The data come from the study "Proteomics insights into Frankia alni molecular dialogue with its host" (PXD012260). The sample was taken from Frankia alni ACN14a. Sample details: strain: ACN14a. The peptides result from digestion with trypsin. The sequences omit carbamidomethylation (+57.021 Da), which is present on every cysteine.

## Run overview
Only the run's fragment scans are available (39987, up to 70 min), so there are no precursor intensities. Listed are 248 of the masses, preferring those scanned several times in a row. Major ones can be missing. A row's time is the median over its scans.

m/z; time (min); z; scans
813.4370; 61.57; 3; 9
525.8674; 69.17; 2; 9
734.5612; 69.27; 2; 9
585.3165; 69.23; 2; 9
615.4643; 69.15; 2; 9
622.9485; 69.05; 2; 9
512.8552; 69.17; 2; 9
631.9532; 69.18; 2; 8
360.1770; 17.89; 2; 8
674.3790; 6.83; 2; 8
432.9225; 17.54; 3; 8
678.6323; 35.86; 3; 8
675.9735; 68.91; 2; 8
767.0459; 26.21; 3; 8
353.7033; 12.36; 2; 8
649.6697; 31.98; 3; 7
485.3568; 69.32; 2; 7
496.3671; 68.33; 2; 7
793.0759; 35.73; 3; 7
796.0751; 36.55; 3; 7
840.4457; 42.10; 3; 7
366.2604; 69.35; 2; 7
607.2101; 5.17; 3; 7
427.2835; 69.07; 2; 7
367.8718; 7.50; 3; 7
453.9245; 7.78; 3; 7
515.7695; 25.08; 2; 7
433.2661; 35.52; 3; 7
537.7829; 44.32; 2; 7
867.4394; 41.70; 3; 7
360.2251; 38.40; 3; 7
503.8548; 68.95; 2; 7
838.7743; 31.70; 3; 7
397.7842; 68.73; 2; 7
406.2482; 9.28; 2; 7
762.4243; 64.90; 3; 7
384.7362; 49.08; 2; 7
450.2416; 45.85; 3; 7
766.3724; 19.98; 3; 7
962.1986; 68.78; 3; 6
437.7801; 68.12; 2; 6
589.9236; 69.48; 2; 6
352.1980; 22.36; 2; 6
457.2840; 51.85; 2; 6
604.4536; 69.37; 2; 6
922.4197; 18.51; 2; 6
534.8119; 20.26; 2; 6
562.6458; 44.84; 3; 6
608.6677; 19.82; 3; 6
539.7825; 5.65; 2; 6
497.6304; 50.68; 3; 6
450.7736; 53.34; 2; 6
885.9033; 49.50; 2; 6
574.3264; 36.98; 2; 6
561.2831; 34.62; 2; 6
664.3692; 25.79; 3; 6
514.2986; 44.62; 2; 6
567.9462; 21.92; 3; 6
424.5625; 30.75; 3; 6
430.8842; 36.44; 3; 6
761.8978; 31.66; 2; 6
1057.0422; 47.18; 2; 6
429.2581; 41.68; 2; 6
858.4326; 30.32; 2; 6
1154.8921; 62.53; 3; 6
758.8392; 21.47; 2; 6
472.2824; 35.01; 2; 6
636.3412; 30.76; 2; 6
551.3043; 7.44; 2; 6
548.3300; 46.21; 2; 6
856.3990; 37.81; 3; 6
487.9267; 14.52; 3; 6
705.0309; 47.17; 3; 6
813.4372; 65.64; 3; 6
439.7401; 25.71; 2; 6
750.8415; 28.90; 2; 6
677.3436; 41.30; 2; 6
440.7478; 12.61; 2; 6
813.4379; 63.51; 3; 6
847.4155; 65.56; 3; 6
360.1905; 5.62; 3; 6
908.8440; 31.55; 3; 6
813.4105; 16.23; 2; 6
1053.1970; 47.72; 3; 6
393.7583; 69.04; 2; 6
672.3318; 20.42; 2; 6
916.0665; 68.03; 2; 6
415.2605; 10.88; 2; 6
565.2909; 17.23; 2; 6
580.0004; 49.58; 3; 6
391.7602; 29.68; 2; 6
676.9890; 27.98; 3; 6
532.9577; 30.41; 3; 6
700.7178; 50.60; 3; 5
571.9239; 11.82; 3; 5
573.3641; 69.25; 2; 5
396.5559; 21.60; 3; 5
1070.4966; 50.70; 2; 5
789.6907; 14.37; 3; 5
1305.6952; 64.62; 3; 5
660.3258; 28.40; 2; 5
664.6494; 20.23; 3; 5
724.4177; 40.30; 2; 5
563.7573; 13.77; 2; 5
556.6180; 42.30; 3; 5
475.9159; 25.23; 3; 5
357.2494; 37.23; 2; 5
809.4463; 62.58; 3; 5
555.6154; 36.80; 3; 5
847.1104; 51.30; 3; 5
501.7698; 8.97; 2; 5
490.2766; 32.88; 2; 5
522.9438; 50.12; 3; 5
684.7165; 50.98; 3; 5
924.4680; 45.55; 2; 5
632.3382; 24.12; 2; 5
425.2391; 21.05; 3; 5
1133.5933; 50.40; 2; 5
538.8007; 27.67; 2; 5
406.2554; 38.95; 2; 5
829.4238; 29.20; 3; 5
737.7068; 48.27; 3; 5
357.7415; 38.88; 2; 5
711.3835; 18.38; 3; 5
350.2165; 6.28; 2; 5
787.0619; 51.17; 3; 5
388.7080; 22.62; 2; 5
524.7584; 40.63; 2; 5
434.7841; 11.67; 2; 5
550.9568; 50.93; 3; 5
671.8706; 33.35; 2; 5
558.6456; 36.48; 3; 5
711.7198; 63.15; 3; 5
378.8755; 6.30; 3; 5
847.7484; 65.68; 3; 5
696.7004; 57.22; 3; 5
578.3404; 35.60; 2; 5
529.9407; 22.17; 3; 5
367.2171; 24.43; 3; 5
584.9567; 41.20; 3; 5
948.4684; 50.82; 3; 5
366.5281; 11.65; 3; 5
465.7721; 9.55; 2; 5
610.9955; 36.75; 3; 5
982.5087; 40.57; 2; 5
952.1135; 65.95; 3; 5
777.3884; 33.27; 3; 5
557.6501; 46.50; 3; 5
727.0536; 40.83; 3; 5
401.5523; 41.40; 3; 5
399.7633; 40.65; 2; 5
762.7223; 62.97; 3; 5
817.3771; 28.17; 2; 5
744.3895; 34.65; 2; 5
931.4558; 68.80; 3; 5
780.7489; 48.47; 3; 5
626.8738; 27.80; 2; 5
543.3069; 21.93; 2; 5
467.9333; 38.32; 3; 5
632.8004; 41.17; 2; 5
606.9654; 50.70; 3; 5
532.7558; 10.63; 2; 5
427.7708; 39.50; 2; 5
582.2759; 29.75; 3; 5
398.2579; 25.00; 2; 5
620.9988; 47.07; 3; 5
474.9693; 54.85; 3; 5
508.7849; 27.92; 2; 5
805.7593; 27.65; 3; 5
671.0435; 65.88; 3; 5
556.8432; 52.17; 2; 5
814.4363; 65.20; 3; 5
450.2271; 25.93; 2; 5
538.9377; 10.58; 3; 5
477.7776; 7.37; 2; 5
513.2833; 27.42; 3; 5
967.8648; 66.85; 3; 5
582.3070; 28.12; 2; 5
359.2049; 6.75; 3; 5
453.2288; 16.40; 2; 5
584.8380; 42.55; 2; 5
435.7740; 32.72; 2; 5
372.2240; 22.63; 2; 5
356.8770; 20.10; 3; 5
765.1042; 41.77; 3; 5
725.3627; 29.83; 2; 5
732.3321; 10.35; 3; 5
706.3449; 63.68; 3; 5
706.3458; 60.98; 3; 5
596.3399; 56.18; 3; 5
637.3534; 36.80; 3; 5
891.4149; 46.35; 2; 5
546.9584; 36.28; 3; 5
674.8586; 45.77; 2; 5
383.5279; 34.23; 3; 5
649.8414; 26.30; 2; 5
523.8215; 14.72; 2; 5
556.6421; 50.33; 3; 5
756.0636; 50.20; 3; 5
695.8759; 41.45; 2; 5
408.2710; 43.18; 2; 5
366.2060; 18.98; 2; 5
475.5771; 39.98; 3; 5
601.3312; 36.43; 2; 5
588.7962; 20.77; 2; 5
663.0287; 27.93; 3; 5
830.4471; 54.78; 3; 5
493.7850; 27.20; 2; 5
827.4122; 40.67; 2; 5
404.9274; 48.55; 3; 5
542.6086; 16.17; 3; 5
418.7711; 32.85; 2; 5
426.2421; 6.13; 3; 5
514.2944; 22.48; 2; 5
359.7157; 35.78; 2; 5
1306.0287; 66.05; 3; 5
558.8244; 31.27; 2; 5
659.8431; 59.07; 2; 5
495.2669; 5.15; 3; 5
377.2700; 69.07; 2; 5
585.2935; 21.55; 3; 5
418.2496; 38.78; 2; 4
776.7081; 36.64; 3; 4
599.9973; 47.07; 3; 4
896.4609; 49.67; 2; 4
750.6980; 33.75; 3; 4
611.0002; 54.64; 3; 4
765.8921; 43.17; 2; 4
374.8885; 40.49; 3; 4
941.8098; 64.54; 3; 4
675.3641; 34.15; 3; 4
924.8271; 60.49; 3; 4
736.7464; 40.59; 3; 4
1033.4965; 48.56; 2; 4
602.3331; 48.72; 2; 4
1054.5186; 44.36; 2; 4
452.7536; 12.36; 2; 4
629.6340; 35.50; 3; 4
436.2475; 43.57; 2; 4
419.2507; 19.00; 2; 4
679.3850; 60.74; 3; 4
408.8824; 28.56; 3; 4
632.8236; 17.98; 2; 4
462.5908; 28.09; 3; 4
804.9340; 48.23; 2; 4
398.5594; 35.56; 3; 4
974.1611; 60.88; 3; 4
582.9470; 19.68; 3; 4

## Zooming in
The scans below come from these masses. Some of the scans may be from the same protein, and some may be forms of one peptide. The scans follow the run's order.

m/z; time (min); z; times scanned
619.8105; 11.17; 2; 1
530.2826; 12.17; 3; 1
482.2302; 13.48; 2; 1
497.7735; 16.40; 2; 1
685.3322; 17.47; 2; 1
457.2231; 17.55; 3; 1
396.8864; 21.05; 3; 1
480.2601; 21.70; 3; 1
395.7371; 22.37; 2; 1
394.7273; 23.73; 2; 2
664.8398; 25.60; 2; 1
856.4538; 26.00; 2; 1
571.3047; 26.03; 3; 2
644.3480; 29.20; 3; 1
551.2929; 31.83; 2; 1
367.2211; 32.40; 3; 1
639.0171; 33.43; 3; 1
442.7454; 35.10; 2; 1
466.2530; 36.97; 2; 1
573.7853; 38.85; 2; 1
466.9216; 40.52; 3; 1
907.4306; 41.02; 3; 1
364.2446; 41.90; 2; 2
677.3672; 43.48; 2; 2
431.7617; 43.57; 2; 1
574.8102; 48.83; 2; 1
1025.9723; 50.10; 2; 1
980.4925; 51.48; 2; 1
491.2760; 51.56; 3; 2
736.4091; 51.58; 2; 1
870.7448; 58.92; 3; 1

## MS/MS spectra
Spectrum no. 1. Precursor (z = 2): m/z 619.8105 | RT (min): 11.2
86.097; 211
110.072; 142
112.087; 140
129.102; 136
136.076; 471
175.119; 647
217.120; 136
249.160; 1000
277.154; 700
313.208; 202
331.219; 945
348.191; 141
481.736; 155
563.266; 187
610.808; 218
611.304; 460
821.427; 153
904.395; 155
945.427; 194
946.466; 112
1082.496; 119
Sequence: LYASTQEDRR - probable, 90%
Assigned peaks:
175.119  y1
331.219  y2
481.736  y8++
563.266  y9++
277.154  b2
348.191  b3
313.208  y2-H2O
249.160  a2
610.808  precursor-H2O++
86.097  immonium L/I
112.087  immonium R-NH3
136.076  immonium Y

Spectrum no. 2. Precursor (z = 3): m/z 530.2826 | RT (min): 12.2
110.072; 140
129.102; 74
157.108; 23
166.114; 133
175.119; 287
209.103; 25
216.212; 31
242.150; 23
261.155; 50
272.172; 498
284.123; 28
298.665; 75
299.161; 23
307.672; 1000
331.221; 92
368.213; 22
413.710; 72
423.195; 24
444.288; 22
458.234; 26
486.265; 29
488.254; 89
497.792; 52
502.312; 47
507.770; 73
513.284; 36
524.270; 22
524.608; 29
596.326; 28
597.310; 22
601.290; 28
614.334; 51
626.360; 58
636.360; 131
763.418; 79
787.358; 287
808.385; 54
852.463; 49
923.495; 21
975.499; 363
Sequence: AGLVERHPDPADRR - probable, 90%
Assigned peaks:
175.119  y1
331.221  y2
166.114  y2++
614.334  y5
307.672  y5++
413.710  y7++
242.150  b3
626.360  b6
763.418  b7
975.499  b9
488.254  b9++
157.108  y1-H2O
596.326  y5-H2O
597.310  y5-NH3
298.665  y5-H2O++
299.161  y5-NH3++
524.270  precursor-H2O+++
524.608  precursor-NH3+++
284.123  int DPA
110.072  immonium H

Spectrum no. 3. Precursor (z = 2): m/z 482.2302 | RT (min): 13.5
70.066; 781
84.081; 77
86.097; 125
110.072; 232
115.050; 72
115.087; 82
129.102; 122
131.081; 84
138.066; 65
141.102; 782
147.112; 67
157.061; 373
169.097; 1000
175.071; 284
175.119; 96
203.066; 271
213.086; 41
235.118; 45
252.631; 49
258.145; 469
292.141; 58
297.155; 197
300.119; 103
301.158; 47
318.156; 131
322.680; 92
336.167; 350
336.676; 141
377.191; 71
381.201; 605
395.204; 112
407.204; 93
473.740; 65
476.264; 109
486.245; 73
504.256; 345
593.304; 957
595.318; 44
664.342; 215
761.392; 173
Sequence: SDPAPTHPAA - confident, 99%
Assigned peaks:
258.145  y3
395.204  y4
593.304  y6
297.155  y6++
664.342  y7
761.392  y8
381.201  y8++
203.066  b2
300.119  b3
377.191  y4-H2O
175.071  a2
141.102  int PA-CO
169.097  int PA
213.086  int DP
235.118  int HP
318.156  int PTH-H2O
336.167  int PTH
407.204  int APTH
504.256  int PAPTH
70.066  immonium P
110.072  immonium H

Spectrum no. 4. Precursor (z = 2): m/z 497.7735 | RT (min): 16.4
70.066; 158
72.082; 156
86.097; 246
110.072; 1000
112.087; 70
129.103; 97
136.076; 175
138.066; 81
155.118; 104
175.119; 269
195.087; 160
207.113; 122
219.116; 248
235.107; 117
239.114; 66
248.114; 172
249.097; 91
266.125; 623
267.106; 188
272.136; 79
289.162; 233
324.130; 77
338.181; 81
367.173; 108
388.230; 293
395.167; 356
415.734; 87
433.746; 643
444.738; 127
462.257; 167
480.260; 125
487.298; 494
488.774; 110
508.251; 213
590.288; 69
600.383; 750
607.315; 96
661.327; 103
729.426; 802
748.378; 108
Sequence: AGHELVVGGR - confident, 99%
Assigned peaks:
175.119  y1
289.162  y3
388.230  y4
487.298  y5
600.383  y6
729.426  y7
433.746  y8++
462.257  y9++
266.125  b3
395.167  b4
508.251  b5
607.315  b6
272.136  y3-NH3
248.114  b3-H2O
367.173  a4
480.260  a5
488.774  precursor-H2O++
195.087  int GH
324.130  int GHE
72.082  immonium V
86.097  immonium L/I
110.072  immonium H
112.087  immonium R-NH3

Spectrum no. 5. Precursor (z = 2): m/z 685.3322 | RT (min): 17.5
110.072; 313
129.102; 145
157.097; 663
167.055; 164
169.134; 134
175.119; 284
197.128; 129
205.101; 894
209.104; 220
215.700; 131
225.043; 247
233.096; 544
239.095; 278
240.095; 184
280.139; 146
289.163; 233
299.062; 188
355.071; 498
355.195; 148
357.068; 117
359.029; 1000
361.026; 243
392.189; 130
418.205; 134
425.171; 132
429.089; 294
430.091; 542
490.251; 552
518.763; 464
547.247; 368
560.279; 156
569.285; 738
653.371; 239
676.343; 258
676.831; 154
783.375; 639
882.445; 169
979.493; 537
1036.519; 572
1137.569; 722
Sequence: TMTGPVVHEENR - confident, 99%
Assigned peaks:
175.119  y1
289.163  y2
418.205  y3
547.247  y4
783.375  y6
392.189  y6++
882.445  y7
979.493  y8
490.251  y8++
1036.519  y9
518.763  y9++
1137.569  y10
569.285  y10++
233.096  b2
560.279  y10-H2O++
205.101  a2
169.134  int PV-CO
197.128  int PV
355.195  int TGPV
110.072  immonium H

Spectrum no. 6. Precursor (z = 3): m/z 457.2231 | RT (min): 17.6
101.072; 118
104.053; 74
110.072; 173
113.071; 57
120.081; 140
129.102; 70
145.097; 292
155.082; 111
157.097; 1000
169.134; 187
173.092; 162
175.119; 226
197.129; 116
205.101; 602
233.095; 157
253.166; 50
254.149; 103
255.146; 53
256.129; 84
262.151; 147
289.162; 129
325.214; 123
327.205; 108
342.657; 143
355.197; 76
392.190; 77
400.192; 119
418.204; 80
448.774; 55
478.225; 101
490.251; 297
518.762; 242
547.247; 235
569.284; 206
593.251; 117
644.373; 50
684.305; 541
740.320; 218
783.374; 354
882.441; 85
Same neutral mass as scan 5, at another charge and at about the same time. The peaks in common include scan 5's y3, y4, y6, y6++, y7, y8++, y9++ and y10++.
Sequence: TMTGPVVHEENR - confident, 99%
Assigned peaks:
175.119  y1
289.162  y2
418.204  y3
547.247  y4
684.305  y5
342.657  y5++
783.374  y6
392.190  y6++
882.441  y7
490.251  y8++
518.762  y9++
569.284  y10++
233.095  b2
400.192  y3-H2O
205.101  a2
155.082  int GP
169.134  int PV-CO
197.129  int PV
254.149  int GPV
256.129  int TGP
355.197  int TGPV
104.053  immonium M
110.072  immonium H

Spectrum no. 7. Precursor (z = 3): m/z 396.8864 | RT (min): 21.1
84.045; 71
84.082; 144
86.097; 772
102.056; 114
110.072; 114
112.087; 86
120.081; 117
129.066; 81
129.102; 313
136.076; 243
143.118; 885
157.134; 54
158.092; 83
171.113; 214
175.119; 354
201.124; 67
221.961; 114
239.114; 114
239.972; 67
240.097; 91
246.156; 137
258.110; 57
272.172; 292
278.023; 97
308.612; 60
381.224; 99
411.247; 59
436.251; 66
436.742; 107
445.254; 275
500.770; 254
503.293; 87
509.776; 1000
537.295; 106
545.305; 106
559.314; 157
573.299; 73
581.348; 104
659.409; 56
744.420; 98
Sequence: AVEQYGLRPR - confident, 99%
Assigned peaks:
175.119  y1
272.172  y2
381.224  y6++
445.254  y7++
509.776  y8++
559.314  y9++
171.113  b2
158.092  y1-NH3
411.247  y3-NH3
581.348  y5-NH3
744.420  y6-NH3
436.742  y7-NH3++
500.770  y8-H2O++
143.118  a2
240.097  int EQ-H2O
258.110  int EQ
84.045  immonium E-H2O
86.097  immonium L/I
102.056  immonium E
112.087  immonium R-NH3
136.076  immonium Y

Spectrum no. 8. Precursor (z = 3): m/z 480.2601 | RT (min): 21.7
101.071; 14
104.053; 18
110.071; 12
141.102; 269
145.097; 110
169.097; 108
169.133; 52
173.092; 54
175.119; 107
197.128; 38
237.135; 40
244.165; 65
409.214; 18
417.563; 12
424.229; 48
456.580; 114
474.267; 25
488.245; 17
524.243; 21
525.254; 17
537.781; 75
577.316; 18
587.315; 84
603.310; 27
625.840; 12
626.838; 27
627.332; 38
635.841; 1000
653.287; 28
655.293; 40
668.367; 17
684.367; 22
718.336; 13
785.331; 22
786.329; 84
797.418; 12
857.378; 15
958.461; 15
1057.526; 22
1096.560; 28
Sequence: APPVVTRDEVAER - confident, 99%
Assigned peaks:
175.119  y1
474.267  y4
603.310  y5
718.336  y6
488.245  y8++
537.781  y9++
587.315  y10++
635.841  y11++
424.229  y11+++
684.367  y12++
456.580  y12+++
169.097  b2
958.461  y8-NH3
1057.526  y9-NH3
626.838  y11-H2O++
627.332  y11-NH3++
141.102  a2
169.133  int PV-CO
197.128  int PV

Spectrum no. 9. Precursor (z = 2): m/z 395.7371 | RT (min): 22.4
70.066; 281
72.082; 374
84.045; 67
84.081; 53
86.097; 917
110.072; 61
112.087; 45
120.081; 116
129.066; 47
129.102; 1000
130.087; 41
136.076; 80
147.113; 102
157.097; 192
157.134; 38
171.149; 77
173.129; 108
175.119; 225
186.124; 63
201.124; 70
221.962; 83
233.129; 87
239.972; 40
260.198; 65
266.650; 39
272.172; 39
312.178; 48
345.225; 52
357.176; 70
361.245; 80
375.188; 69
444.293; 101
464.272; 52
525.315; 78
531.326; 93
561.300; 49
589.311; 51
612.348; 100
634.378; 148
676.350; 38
Sequence: GVSSVTLK - confident, 99%
Assigned peaks:
147.113  y1
260.198  y2
361.245  y3
634.378  y6
157.097  b2
130.087  y1-NH3
129.102  a2
173.129  int VT-CO
201.124  int VT
375.188  int SSVT
72.082  immonium V
84.081  immonium K-NH3
86.097  immonium L/I

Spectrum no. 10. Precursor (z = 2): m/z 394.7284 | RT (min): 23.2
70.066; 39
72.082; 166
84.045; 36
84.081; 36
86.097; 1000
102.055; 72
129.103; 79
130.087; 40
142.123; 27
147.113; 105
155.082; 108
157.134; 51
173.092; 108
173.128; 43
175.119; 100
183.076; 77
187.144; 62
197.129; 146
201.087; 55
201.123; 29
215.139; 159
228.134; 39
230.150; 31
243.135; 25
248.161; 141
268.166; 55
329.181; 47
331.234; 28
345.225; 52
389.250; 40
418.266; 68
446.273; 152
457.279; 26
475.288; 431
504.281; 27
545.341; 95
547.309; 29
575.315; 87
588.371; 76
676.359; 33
Sequence: EAIGGLTK - confident, 99%
Assigned peaks:
147.113  y1
248.161  y2
418.266  y4
475.288  y5
588.371  y6
201.087  b2
129.103  y1-H2O
130.087  y1-NH3
230.150  y2-H2O
201.123  y4-NH3++
457.279  y5-H2O
183.076  b2-H2O
102.055  a1
173.092  a2
187.144  int LT-CO
197.129  int LT-H2O
215.139  int LT
228.134  int IGG
329.181  int GGLT
84.045  immonium E-H2O
84.081  immonium K-NH3
86.097  immonium L/I

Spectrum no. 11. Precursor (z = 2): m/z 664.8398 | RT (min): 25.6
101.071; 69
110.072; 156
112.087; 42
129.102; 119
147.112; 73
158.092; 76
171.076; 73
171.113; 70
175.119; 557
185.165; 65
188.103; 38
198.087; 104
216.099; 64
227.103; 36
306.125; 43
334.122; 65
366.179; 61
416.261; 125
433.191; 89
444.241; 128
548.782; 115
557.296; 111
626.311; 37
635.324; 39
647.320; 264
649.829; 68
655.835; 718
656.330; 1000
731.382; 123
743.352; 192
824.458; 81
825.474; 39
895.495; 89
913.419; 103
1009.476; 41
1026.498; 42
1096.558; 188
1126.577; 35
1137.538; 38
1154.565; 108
Sequence: QSPERWELQR - confident, 99%
Assigned peaks:
175.119  y1
416.261  y3
731.382  y5
444.241  y6++
557.296  y8++
216.099  b2
913.419  b7
1026.498  b8
1154.565  b9
158.092  y1-NH3
1096.558  y8-NH3
548.782  y8-NH3++
198.087  b2-H2O
1009.476  b8-NH3
1137.538  b9-NH3
101.071  a1
188.103  a2
655.835  precursor-H2O++
656.330  precursor-NH3++
227.103  int PE
112.087  immonium R-NH3

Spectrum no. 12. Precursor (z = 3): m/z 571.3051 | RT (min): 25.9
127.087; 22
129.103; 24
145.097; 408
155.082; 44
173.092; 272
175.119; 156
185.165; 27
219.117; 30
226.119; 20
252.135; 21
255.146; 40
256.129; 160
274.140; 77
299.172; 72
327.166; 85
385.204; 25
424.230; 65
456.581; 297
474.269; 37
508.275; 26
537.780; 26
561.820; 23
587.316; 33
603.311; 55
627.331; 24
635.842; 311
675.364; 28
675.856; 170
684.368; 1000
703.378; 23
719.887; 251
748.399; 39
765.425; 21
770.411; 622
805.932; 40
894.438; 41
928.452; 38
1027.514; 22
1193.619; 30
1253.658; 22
Against scan 8, the neutral mass is about 273.13 Da heavier. Shared peaks include scan 8's y1, y4, y5, y9++, y10++, y11++ and y12++.
Sequence: TATAPPVVTRDEVAER - confident, 99%
Assigned peaks:
175.119  y1
474.269  y4
603.311  y5
537.780  y9++
587.316  y10++
635.842  y11++
684.368  y12++
719.887  y13++
770.411  y14++
805.932  y15++
173.092  b2
274.140  b3
1253.658  y11-NH3
627.331  y11-NH3++
675.364  y12-H2O++
675.856  y12-NH3++
155.082  b2-H2O
256.129  b3-H2O
327.166  b4-H2O
145.097  a2

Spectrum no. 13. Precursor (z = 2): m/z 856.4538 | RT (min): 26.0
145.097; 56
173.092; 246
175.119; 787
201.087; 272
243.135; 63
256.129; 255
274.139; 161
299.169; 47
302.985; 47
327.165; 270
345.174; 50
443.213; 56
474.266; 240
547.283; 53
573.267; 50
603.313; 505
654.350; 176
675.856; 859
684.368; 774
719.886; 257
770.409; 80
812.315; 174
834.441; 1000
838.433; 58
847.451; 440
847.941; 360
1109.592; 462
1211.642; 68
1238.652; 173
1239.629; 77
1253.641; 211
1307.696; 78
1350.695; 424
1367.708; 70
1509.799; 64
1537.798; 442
Same neutral mass as scan 12, at another charge and at about the same time. Recurring here: scan 12's b2, b3, y1, y4, y5, y12++, y13++ and y14++.
Sequence: TATAPPVVTRDEVAER - probable, 90%
Assigned peaks:
175.119  y1
474.266  y4
603.313  y5
1367.708  y12
684.368  y12++
719.886  y13++
770.409  y14++
173.092  b2
274.139  b3
345.174  b4
1109.592  b11
1238.652  b12
1537.798  b15
1253.641  y11-NH3
1350.695  y12-NH3
675.856  y12-NH3++
256.129  b3-H2O
327.165  b4-H2O
145.097  a2
1509.799  a15
847.451  precursor-H2O++
847.941  precursor-NH3++
201.087  int AE

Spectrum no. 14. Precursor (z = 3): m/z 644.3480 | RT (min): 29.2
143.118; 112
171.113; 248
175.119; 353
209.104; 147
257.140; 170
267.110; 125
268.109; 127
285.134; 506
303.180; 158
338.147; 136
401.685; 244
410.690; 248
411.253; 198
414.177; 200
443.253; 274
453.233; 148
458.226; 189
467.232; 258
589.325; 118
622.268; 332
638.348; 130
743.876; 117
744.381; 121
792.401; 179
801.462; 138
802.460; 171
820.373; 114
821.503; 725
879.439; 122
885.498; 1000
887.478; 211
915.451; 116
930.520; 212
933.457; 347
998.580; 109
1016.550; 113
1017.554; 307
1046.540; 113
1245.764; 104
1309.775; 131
Sequence: FHEHAPTLLPIRPQM(ox)K - probable, 90%
Assigned peaks:
885.498  y7
443.253  y7++
998.580  y8
1309.775  y11
285.134  b2
414.177  b3
622.268  b5
820.373  b7
410.690  b7++
933.457  b8
467.232  b8++
1046.540  b9
821.503  y7-CH4SO
411.253  y7-CH4SO++
1245.764  y11-CH4SO
401.685  b7-H2O++
915.451  b8-H2O
458.226  b8-H2O++
257.140  a2
638.348  precursor-H2O+++
209.104  int HA
267.110  int HE
338.147  int EHA

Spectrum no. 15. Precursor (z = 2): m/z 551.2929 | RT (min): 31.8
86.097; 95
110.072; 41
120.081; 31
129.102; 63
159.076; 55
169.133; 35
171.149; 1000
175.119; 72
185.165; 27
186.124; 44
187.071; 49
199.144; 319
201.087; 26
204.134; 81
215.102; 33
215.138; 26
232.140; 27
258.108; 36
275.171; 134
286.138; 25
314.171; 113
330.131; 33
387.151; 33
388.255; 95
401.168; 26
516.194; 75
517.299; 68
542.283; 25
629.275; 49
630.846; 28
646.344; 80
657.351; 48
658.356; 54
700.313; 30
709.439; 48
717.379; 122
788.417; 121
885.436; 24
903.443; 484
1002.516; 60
Sequence: VVDAAEELAGK - confident, 99%
Assigned peaks:
204.134  y2
275.171  y3
388.255  y4
517.299  y5
646.344  y6
717.379  y7
788.417  y8
903.443  y9
1002.516  y10
199.144  b2
314.171  b3
129.102  y1-H2O
186.124  y2-H2O
885.436  y9-H2O
171.149  a2
542.283  precursor-H2O++
159.076  int DA-CO
187.071  int DA
201.087  int AE
215.102  int VD
258.108  int DAA
286.138  int VDA
330.131  int AEE
387.151  int DAAE
401.168  int AAEE
86.097  immonium L/I

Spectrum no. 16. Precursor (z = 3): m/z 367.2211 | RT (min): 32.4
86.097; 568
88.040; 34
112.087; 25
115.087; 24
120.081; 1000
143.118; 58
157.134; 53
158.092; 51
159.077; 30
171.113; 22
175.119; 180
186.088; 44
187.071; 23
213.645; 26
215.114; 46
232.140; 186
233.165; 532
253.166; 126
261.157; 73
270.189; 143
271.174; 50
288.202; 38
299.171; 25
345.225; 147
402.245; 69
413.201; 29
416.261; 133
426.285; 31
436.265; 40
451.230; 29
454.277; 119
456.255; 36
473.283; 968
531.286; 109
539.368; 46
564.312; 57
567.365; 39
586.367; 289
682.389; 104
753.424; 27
Sequence: EIVATAVAGLR - likely, 80%; alternatively other - unlikely, 20%
Assigned peaks:
175.119  y1
288.202  y2
345.225  y3
416.261  y4
586.367  y6
158.092  y1-NH3
271.174  y2-NH3
299.171  int AVAG
86.097  immonium L/I
112.087  immonium R-NH3
Probably co-isolated: LRPSLDALGR [z=3] - y2 232.140, b4 454.277, y5 531.286, b5 567.365, b6 682.389, b7 753.424

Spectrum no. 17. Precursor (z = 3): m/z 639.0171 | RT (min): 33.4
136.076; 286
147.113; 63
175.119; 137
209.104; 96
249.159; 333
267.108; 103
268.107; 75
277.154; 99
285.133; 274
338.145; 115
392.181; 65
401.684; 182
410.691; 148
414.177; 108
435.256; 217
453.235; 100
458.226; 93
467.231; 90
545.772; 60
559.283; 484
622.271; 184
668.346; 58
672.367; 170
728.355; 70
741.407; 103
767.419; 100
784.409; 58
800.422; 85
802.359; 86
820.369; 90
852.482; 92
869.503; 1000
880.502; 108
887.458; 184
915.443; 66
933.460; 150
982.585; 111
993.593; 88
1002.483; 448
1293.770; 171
Compared with scan 14, the neutral mass is about 15.99 Da lighter. Recurring here: that scan's b2, b3, b5, b7, b7++, b8 and b8++. Moved by the same mass, divided by the ion's charge: scan 14's y7 to 869.503, y7++ to 435.256, y8 to 982.585, y11 to 1293.770.
Sequence: FHEHAPTLLPIRPQMK - probable, 90%
Assigned peaks:
147.113  y1
869.503  y7
435.256  y7++
982.585  y8
1293.770  y11
285.133  b2
414.177  b3
622.271  b5
820.369  b7
410.691  b7++
933.460  b8
467.231  b8++
852.482  y7-NH3
802.359  b7-H2O
401.684  b7-H2O++
915.443  b8-H2O
458.226  b8-H2O++
209.104  int HA
267.108  int HE
338.145  int EHA
Probably co-isolated: YLDSQLPETGR [z=2] - y1 175.119, b2 277.154, b3 392.181, y5 559.283, y6 672.367, y7 800.422, y8 887.458, y9 1002.483

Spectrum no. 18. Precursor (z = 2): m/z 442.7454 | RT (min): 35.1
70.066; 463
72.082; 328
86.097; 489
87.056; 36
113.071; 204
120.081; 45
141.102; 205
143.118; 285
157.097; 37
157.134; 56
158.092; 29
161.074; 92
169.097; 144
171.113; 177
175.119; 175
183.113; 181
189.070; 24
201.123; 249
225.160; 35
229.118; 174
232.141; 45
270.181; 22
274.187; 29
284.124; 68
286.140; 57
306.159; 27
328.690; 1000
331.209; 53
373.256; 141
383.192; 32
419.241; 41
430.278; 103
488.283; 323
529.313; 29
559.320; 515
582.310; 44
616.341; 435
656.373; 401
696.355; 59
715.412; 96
Sequence: LDPADVVR - confident, 99%
Assigned peaks:
175.119  y1
274.187  y2
373.256  y3
488.283  y4
559.320  y5
656.373  y6
328.690  y6++
229.118  b2
158.092  y1-NH3
201.123  a2
141.102  int PA-CO
169.097  int PA
284.124  int DPA
286.140  int ADV
383.192  int PADV
70.066  immonium P
72.082  immonium V
86.097  immonium L/I
Probably co-isolated: GLVGEVVGR [z=2] - b2 171.113, y2 232.141, b3 270.181, y3 331.209, y4 430.278, y6 616.341, y7 715.412

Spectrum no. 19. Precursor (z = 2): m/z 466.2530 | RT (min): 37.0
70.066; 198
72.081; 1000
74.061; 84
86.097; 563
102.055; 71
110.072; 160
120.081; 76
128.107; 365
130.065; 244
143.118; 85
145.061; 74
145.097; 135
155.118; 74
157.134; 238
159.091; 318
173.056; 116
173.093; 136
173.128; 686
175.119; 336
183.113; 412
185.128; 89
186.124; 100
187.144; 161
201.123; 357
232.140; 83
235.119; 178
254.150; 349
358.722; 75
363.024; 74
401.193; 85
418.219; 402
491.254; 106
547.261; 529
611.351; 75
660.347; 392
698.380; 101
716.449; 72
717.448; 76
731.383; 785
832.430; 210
Sequence: VTAIEWGR - confident, 99%
Assigned peaks:
175.119  y1
232.140  y2
418.219  y3
547.261  y4
660.347  y5
731.383  y6
832.430  y7
201.123  b2
401.193  y3-NH3
183.113  b2-H2O
254.150  b3-H2O
173.128  a2
145.097  int TA-CO
157.134  int AI-CO
173.093  int TA
185.128  int AI
72.081  immonium V
74.061  immonium T
86.097  immonium L/I
102.055  immonium E
159.091  immonium W

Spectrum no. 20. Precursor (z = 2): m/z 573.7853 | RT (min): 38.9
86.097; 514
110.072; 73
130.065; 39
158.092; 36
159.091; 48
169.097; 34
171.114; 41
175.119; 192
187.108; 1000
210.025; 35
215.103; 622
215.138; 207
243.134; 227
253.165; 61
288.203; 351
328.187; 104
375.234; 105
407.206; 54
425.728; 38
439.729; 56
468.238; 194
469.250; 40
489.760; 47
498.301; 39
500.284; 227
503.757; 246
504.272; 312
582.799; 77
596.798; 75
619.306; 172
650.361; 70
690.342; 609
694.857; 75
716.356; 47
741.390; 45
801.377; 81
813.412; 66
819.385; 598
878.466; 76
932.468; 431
Sequence: DVLEADESLR - confident, 99%
Assigned peaks:
175.119  y1
288.203  y2
375.234  y3
619.306  y5
690.342  y6
819.385  y7
932.468  y8
215.103  b2
328.187  b3
158.092  y1-NH3
801.377  y7-H2O
187.108  a2
215.138  int LE-CO
243.134  int LE
86.097  immonium L/I

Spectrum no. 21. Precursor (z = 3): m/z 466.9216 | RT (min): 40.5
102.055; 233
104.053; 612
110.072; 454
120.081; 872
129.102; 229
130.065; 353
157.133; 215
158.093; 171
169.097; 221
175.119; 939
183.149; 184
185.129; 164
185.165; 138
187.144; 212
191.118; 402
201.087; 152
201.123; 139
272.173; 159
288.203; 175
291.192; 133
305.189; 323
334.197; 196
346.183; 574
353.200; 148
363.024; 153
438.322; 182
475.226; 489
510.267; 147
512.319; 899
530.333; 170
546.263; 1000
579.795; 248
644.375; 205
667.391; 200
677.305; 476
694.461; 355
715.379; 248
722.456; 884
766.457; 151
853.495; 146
Sequence: ERLLPLMAEGNR - confident, 99%
Assigned peaks:
175.119  y1
346.183  y3
475.226  y4
546.263  y5
677.305  y6
512.319  b4
305.189  b5++
722.456  b6
853.495  b7
158.093  y1-NH3
191.118  b3-H2O++
102.055  a1
694.461  a6
201.087  int AE
104.053  immonium M

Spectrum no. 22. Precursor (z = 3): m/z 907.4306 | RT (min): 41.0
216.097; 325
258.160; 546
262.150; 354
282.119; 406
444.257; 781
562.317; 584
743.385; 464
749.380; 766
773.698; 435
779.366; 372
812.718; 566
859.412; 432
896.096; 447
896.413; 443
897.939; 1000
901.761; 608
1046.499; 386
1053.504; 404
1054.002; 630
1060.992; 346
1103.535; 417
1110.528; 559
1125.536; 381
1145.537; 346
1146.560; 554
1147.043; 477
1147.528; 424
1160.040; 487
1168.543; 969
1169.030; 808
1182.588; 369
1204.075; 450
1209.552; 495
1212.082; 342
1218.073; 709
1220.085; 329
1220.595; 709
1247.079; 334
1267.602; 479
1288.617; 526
Sequence: none found

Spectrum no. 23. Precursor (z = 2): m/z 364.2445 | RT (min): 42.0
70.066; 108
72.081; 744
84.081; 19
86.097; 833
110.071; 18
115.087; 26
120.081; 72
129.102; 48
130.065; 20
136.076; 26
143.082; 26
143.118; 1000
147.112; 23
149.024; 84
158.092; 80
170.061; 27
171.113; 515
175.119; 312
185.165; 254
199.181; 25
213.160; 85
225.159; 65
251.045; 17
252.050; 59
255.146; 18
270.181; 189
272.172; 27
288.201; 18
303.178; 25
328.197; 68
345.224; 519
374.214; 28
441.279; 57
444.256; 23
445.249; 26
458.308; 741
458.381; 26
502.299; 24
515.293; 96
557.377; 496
Sequence: GLVLGIR - confident, 99%
Assigned peaks:
175.119  y1
288.201  y2
345.224  y3
458.308  y4
557.377  y5
171.113  b2
270.181  b3
158.092  y1-NH3
328.197  y3-NH3
441.279  y4-NH3
143.118  a2
185.165  int LV-CO
213.160  int LV
72.081  immonium V
86.097  immonium L/I

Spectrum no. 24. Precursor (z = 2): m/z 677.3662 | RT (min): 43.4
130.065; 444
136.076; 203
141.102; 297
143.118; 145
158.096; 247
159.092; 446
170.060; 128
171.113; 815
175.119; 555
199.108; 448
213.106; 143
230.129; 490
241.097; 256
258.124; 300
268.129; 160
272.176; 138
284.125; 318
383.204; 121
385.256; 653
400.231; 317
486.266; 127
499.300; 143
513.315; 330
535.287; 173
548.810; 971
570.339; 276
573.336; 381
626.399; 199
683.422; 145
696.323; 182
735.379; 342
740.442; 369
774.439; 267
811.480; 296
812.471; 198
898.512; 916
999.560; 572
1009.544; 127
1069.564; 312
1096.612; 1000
Sequence: WAPTSANLQPLR - confident, 99%
Assigned peaks:
175.119  y1
385.256  y3
513.315  y4
626.399  y5
740.442  y6
811.480  y7
898.512  y8
999.560  y9
1096.612  y10
548.810  y10++
258.124  b2
230.129  a2
171.113  int PT-CO
199.108  int PT
159.092  immonium W

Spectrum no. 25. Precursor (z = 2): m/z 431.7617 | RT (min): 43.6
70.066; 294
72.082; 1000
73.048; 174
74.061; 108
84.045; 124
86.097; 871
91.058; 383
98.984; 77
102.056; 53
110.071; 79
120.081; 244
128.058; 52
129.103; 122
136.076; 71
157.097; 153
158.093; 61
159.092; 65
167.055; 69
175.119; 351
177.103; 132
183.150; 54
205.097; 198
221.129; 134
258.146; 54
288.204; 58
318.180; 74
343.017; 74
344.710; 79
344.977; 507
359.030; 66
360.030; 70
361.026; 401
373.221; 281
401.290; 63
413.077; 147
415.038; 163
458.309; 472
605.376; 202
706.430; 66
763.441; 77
Sequence: VGTFGLIR - confident, 99%
Assigned peaks:
175.119  y1
288.204  y2
401.290  y3
458.309  y4
605.376  y5
706.430  y6
763.441  y7
157.097  b2
258.146  b3
158.093  y1-NH3
344.710  y6-H2O++
373.221  y7-H2O++
129.103  a2
177.103  int FG-CO
205.097  int FG
318.180  int FGL
72.082  immonium V
74.061  immonium T
86.097  immonium L/I
120.081  immonium F

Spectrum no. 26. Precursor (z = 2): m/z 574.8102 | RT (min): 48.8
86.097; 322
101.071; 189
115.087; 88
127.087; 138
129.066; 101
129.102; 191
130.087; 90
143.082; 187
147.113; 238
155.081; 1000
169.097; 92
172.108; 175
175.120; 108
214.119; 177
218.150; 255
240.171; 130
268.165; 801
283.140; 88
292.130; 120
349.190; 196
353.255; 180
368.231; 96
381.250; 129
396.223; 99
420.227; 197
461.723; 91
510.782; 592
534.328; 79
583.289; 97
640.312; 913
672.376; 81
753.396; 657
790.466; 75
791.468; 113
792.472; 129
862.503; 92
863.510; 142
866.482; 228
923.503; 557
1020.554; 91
Sequence: GAPGLLGYAMAK - confident, 99%
Assigned peaks:
147.113  y1
218.150  y2
349.190  y3
420.227  y4
583.289  y5
640.312  y6
753.396  y7
866.482  y8
923.503  y9
1020.554  y10
510.782  y10++
129.066  b2
283.140  b4
396.223  b5
129.102  y1-H2O
130.087  y1-NH3
101.071  a2
368.231  a5
127.087  int PG-CO
155.081  int PG
169.097  int AP
268.165  int PGL
292.130  int GYA
381.250  int PGLL
86.097  immonium L/I

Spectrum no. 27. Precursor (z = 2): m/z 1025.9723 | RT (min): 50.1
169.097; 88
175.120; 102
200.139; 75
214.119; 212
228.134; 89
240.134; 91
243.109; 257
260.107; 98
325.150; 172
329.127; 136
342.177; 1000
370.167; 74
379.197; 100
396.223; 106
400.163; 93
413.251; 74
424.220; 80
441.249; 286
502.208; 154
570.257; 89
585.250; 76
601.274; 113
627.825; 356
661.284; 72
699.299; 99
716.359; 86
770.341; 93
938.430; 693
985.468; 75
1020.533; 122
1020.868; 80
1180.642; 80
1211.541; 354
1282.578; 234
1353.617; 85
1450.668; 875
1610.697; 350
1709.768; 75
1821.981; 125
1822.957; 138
Sequence: VNQVCPAAWSPAAEEYMK - confident, 99%
Assigned peaks:
570.257  y4
699.299  y5
770.341  y6
938.430  y8
1211.541  y10
1282.578  y11
1353.617  y12
1450.668  y13
1709.768  y15
214.119  b2
342.177  b3
441.249  b4
601.274  b5
325.150  b3-NH3
424.220  b4-NH3
413.251  a4
169.097  int PA
200.139  int QV-CO
228.134  int QV
240.134  int PAA
243.109  int NQ
260.107  int VC
329.127  int CPA
400.163  int CPAA
502.208  int NQVC
661.284  int PAAEEY

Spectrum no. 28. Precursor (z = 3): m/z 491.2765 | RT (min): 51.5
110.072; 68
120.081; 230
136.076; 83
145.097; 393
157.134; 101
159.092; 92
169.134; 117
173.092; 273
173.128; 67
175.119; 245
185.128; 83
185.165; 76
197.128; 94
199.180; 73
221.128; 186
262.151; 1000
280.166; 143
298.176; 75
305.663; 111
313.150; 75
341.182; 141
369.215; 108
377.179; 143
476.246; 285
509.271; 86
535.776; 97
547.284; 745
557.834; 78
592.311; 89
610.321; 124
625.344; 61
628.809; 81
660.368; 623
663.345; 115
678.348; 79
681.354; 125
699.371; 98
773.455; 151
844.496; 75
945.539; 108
Sequence: TASAPVTAILAVDSR - confident, 99%
Assigned peaks:
175.119  y1
262.151  y2
377.179  y3
476.246  y4
547.284  y5
660.368  y6
773.455  y7
844.496  y8
945.539  y9
173.092  b2
699.371  b8
313.150  b4-H2O
509.271  b6-H2O
610.321  b7-H2O
681.354  b8-H2O
145.097  a2
157.134  int AI-CO
169.134  int PV-CO
185.128  int AI
197.128  int PV
280.166  int PVT-H2O
298.176  int PVT
369.215  int APVT

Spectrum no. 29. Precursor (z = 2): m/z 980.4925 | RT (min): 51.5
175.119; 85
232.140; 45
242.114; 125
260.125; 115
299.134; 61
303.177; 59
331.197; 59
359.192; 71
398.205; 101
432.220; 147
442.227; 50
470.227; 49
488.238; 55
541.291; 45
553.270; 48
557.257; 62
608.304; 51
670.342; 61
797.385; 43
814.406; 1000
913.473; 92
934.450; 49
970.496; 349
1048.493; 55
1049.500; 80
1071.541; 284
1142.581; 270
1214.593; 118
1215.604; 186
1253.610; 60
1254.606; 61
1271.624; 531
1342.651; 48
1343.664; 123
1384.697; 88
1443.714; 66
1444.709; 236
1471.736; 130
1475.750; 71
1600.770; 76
Sequence: TSAVESIEATGVPGLDEAGR picked at isotope +1 - confident, 99%
Assigned peaks:
175.119  y1
232.140  y2
303.177  y3
432.220  y4
814.406  y8
913.473  y9
970.496  y10
1071.541  y11
1142.581  y12
1271.624  y13
1384.697  y14
1471.736  y15
1600.770  y16
260.125  b3
359.192  b4
488.238  b5
797.385  y8-NH3
1253.610  y13-H2O
1254.606  y13-NH3
242.114  b3-H2O
470.227  b5-H2O
557.257  b6-H2O
670.342  b7-H2O
331.197  a4

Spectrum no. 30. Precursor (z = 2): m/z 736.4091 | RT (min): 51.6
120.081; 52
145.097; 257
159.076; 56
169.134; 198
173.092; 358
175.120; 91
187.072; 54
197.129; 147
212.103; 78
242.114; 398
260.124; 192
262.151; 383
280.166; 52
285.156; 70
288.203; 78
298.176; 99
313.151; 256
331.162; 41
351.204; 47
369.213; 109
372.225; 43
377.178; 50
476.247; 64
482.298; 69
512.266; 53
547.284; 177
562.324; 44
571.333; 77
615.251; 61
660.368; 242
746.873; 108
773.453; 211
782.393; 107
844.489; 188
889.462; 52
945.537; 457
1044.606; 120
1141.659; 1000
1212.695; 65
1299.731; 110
Same neutral mass as scan 28, in a different charge state and at about the same time. Shared peaks include that scan's y2, y3, y4, y5, y6, y7, y8 and y9.
Sequence: TASAPVTAILAVDSR - confident, 99%
Assigned peaks:
175.120  y1
262.151  y2
377.178  y3
476.247  y4
547.284  y5
660.368  y6
773.453  y7
844.489  y8
945.537  y9
1044.606  y10
1141.659  y11
571.333  y11++
1212.695  y12
1299.731  y13
173.092  b2
260.124  b3
331.162  b4
562.324  y11-H2O++
242.114  b3-H2O
313.151  b4-H2O
145.097  a2
159.076  int AS
169.134  int PV-CO
197.129  int PV
280.166  int PVT-H2O
298.176  int PVT
369.213  int APVT
482.298  int PVTAI

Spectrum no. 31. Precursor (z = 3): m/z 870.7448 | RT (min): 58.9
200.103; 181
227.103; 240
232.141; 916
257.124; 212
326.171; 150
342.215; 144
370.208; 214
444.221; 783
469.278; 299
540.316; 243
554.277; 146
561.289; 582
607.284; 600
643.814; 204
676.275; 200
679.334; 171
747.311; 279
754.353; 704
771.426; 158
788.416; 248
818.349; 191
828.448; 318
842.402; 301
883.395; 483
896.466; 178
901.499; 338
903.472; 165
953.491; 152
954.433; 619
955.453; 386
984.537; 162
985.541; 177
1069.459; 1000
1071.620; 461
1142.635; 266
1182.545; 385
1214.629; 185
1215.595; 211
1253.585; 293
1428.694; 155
Sequence: AQGLVAGPMAGFDAAAIDAEFYPDGR - confident, 99%
Assigned peaks:
232.141  y2
444.221  y4
607.284  y5
754.353  y6
883.395  y7
954.433  y8
1069.459  y9
1182.545  y10
1253.585  y11
200.103  b2
257.124  b3
370.208  b4
469.278  b5
540.316  b6
896.466  b10
953.491  b11
1215.595  b13
1428.694  b16
342.215  a4

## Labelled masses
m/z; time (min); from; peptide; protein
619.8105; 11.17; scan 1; LYASTQEDRR; MarR-family transcriptional regulator (Q0RRM2)
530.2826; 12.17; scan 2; AGLVERHPDPADRR; MarR-family transcriptional regulator (Q0RRM2)
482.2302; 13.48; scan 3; SDPAPTHPAA; nuoM
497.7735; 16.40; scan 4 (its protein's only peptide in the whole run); AGHELVVGGR; Transmembrane oxidoreductase (Q0RT53) (rests on one peptide)
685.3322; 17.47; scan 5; TMTGPVVHEENR; nuoM
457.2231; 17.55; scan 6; TMTGPVVHEENR; nuoM
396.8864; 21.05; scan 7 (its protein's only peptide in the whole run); AVEQYGLRPR; Beta-ketoadipyl CoA thiolase with thiolase-like domain (Q0RMT6) (rests on one peptide)
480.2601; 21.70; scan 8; APPVVTRDEVAER; nuoM
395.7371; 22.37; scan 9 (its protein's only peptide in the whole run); GVSSVTLK; DUF4236 domain-containing protein (Q0RTR1) (rests on one peptide)
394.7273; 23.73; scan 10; EAIGGLTK; Short-chain dehydrogenase, SDR family (Q0RTV1)
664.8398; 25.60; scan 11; QSPERWELQR; Short-chain dehydrogenase, SDR family (Q0RTV1)
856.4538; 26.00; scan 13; TATAPPVVTRDEVAER; nuoM
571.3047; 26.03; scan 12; TATAPPVVTRDEVAER; nuoM
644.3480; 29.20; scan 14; FHEHAPTLLPIRPQM(ox)K; NADH dehydrogenase/NAD(P)H nitroreductase (Q0REK4)
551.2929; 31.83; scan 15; VVDAAEELAGK; Short-chain dehydrogenase, SDR family (Q0RTV1)
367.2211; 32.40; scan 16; EIVATAVAGLR (uncertain); Effector-associated domain-containing protein (Q0RE67), if the peptide is right
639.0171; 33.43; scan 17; FHEHAPTLLPIRPQMK; NADH dehydrogenase/NAD(P)H nitroreductase (Q0REK4)
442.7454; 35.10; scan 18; LDPADVVR; NADH dehydrogenase/NAD(P)H nitroreductase (Q0REK4)
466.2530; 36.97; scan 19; VTAIEWGR; Short-chain dehydrogenase, SDR family (Q0RTV1)
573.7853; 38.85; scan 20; DVLEADESLR; NADH dehydrogenase/NAD(P)H nitroreductase (Q0REK4)
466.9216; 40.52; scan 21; ERLLPLMAEGNR; NADH dehydrogenase/NAD(P)H nitroreductase (Q0REK4)
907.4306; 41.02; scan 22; unlabelled; -
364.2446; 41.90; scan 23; GLVLGIR; Ketoreductase, short chain dehydrogenase/reductase family (Q0RTS7)
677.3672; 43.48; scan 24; WAPTSANLQPLR; NADH dehydrogenase/NAD(P)H nitroreductase (Q0REK4)
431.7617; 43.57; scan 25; VGTFGLIR; nuoM
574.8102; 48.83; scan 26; GAPGLLGYAMAK; Short-chain dehydrogenase, SDR family (Q0RTV1)
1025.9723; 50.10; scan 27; VNQVCPAAWSPAAEEYMK; Short-chain dehydrogenase, SDR family (Q0RTV1)
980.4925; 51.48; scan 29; TSAVESIEATGVPGLDEAGR picked at isotope +1; NADH dehydrogenase/NAD(P)H nitroreductase (Q0REK4)
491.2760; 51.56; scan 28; TASAPVTAILAVDSR; NADH dehydrogenase/NAD(P)H nitroreductase (Q0REK4)
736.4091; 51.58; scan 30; TASAPVTAILAVDSR; NADH dehydrogenase/NAD(P)H nitroreductase (Q0REK4)
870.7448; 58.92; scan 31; AQGLVAGPMAGFDAAAIDAEFYPDGR; NADH dehydrogenase/NAD(P)H nitroreductase (Q0REK4)

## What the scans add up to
- Scans 1 and 2: 2 peptides of MarR-family transcriptional regulator (FRAAL1131, Q0RRM2). These scans cover residues 92-105 and 118-127 of its 208 residues.
- Scans 3, 5, 6, 8, 12, 13 and 25: 5 peptides of NADH-quinone oxidoreductase chain M (NADH dehydrogenase I, chain M) (NDH-1, chain M) (nuoM, Q0RRV6). These scans cover residues 170-185, 343-350, 520-531 and 579-588 of its 610 residues.
- Scans 10, 11, 15, 19, 26 and 27: 6 peptides of Short-chain dehydrogenase, SDR family (FRAAL0321, Q0RTV1). These scans cover residues 50-60, 158-185 and 190-217 of its 262 residues.
- Scans 14, 17, 18, 20, 21, 24, 28, 29, 30 and 31: 8 peptides of NADH dehydrogenase/NAD(P)H nitroreductase (FRAAL5471, Q0REK4). These scans cover residues 2-21, 53-64, 75-86, 89-129, 150-175 and 199-206 of its 208 residues.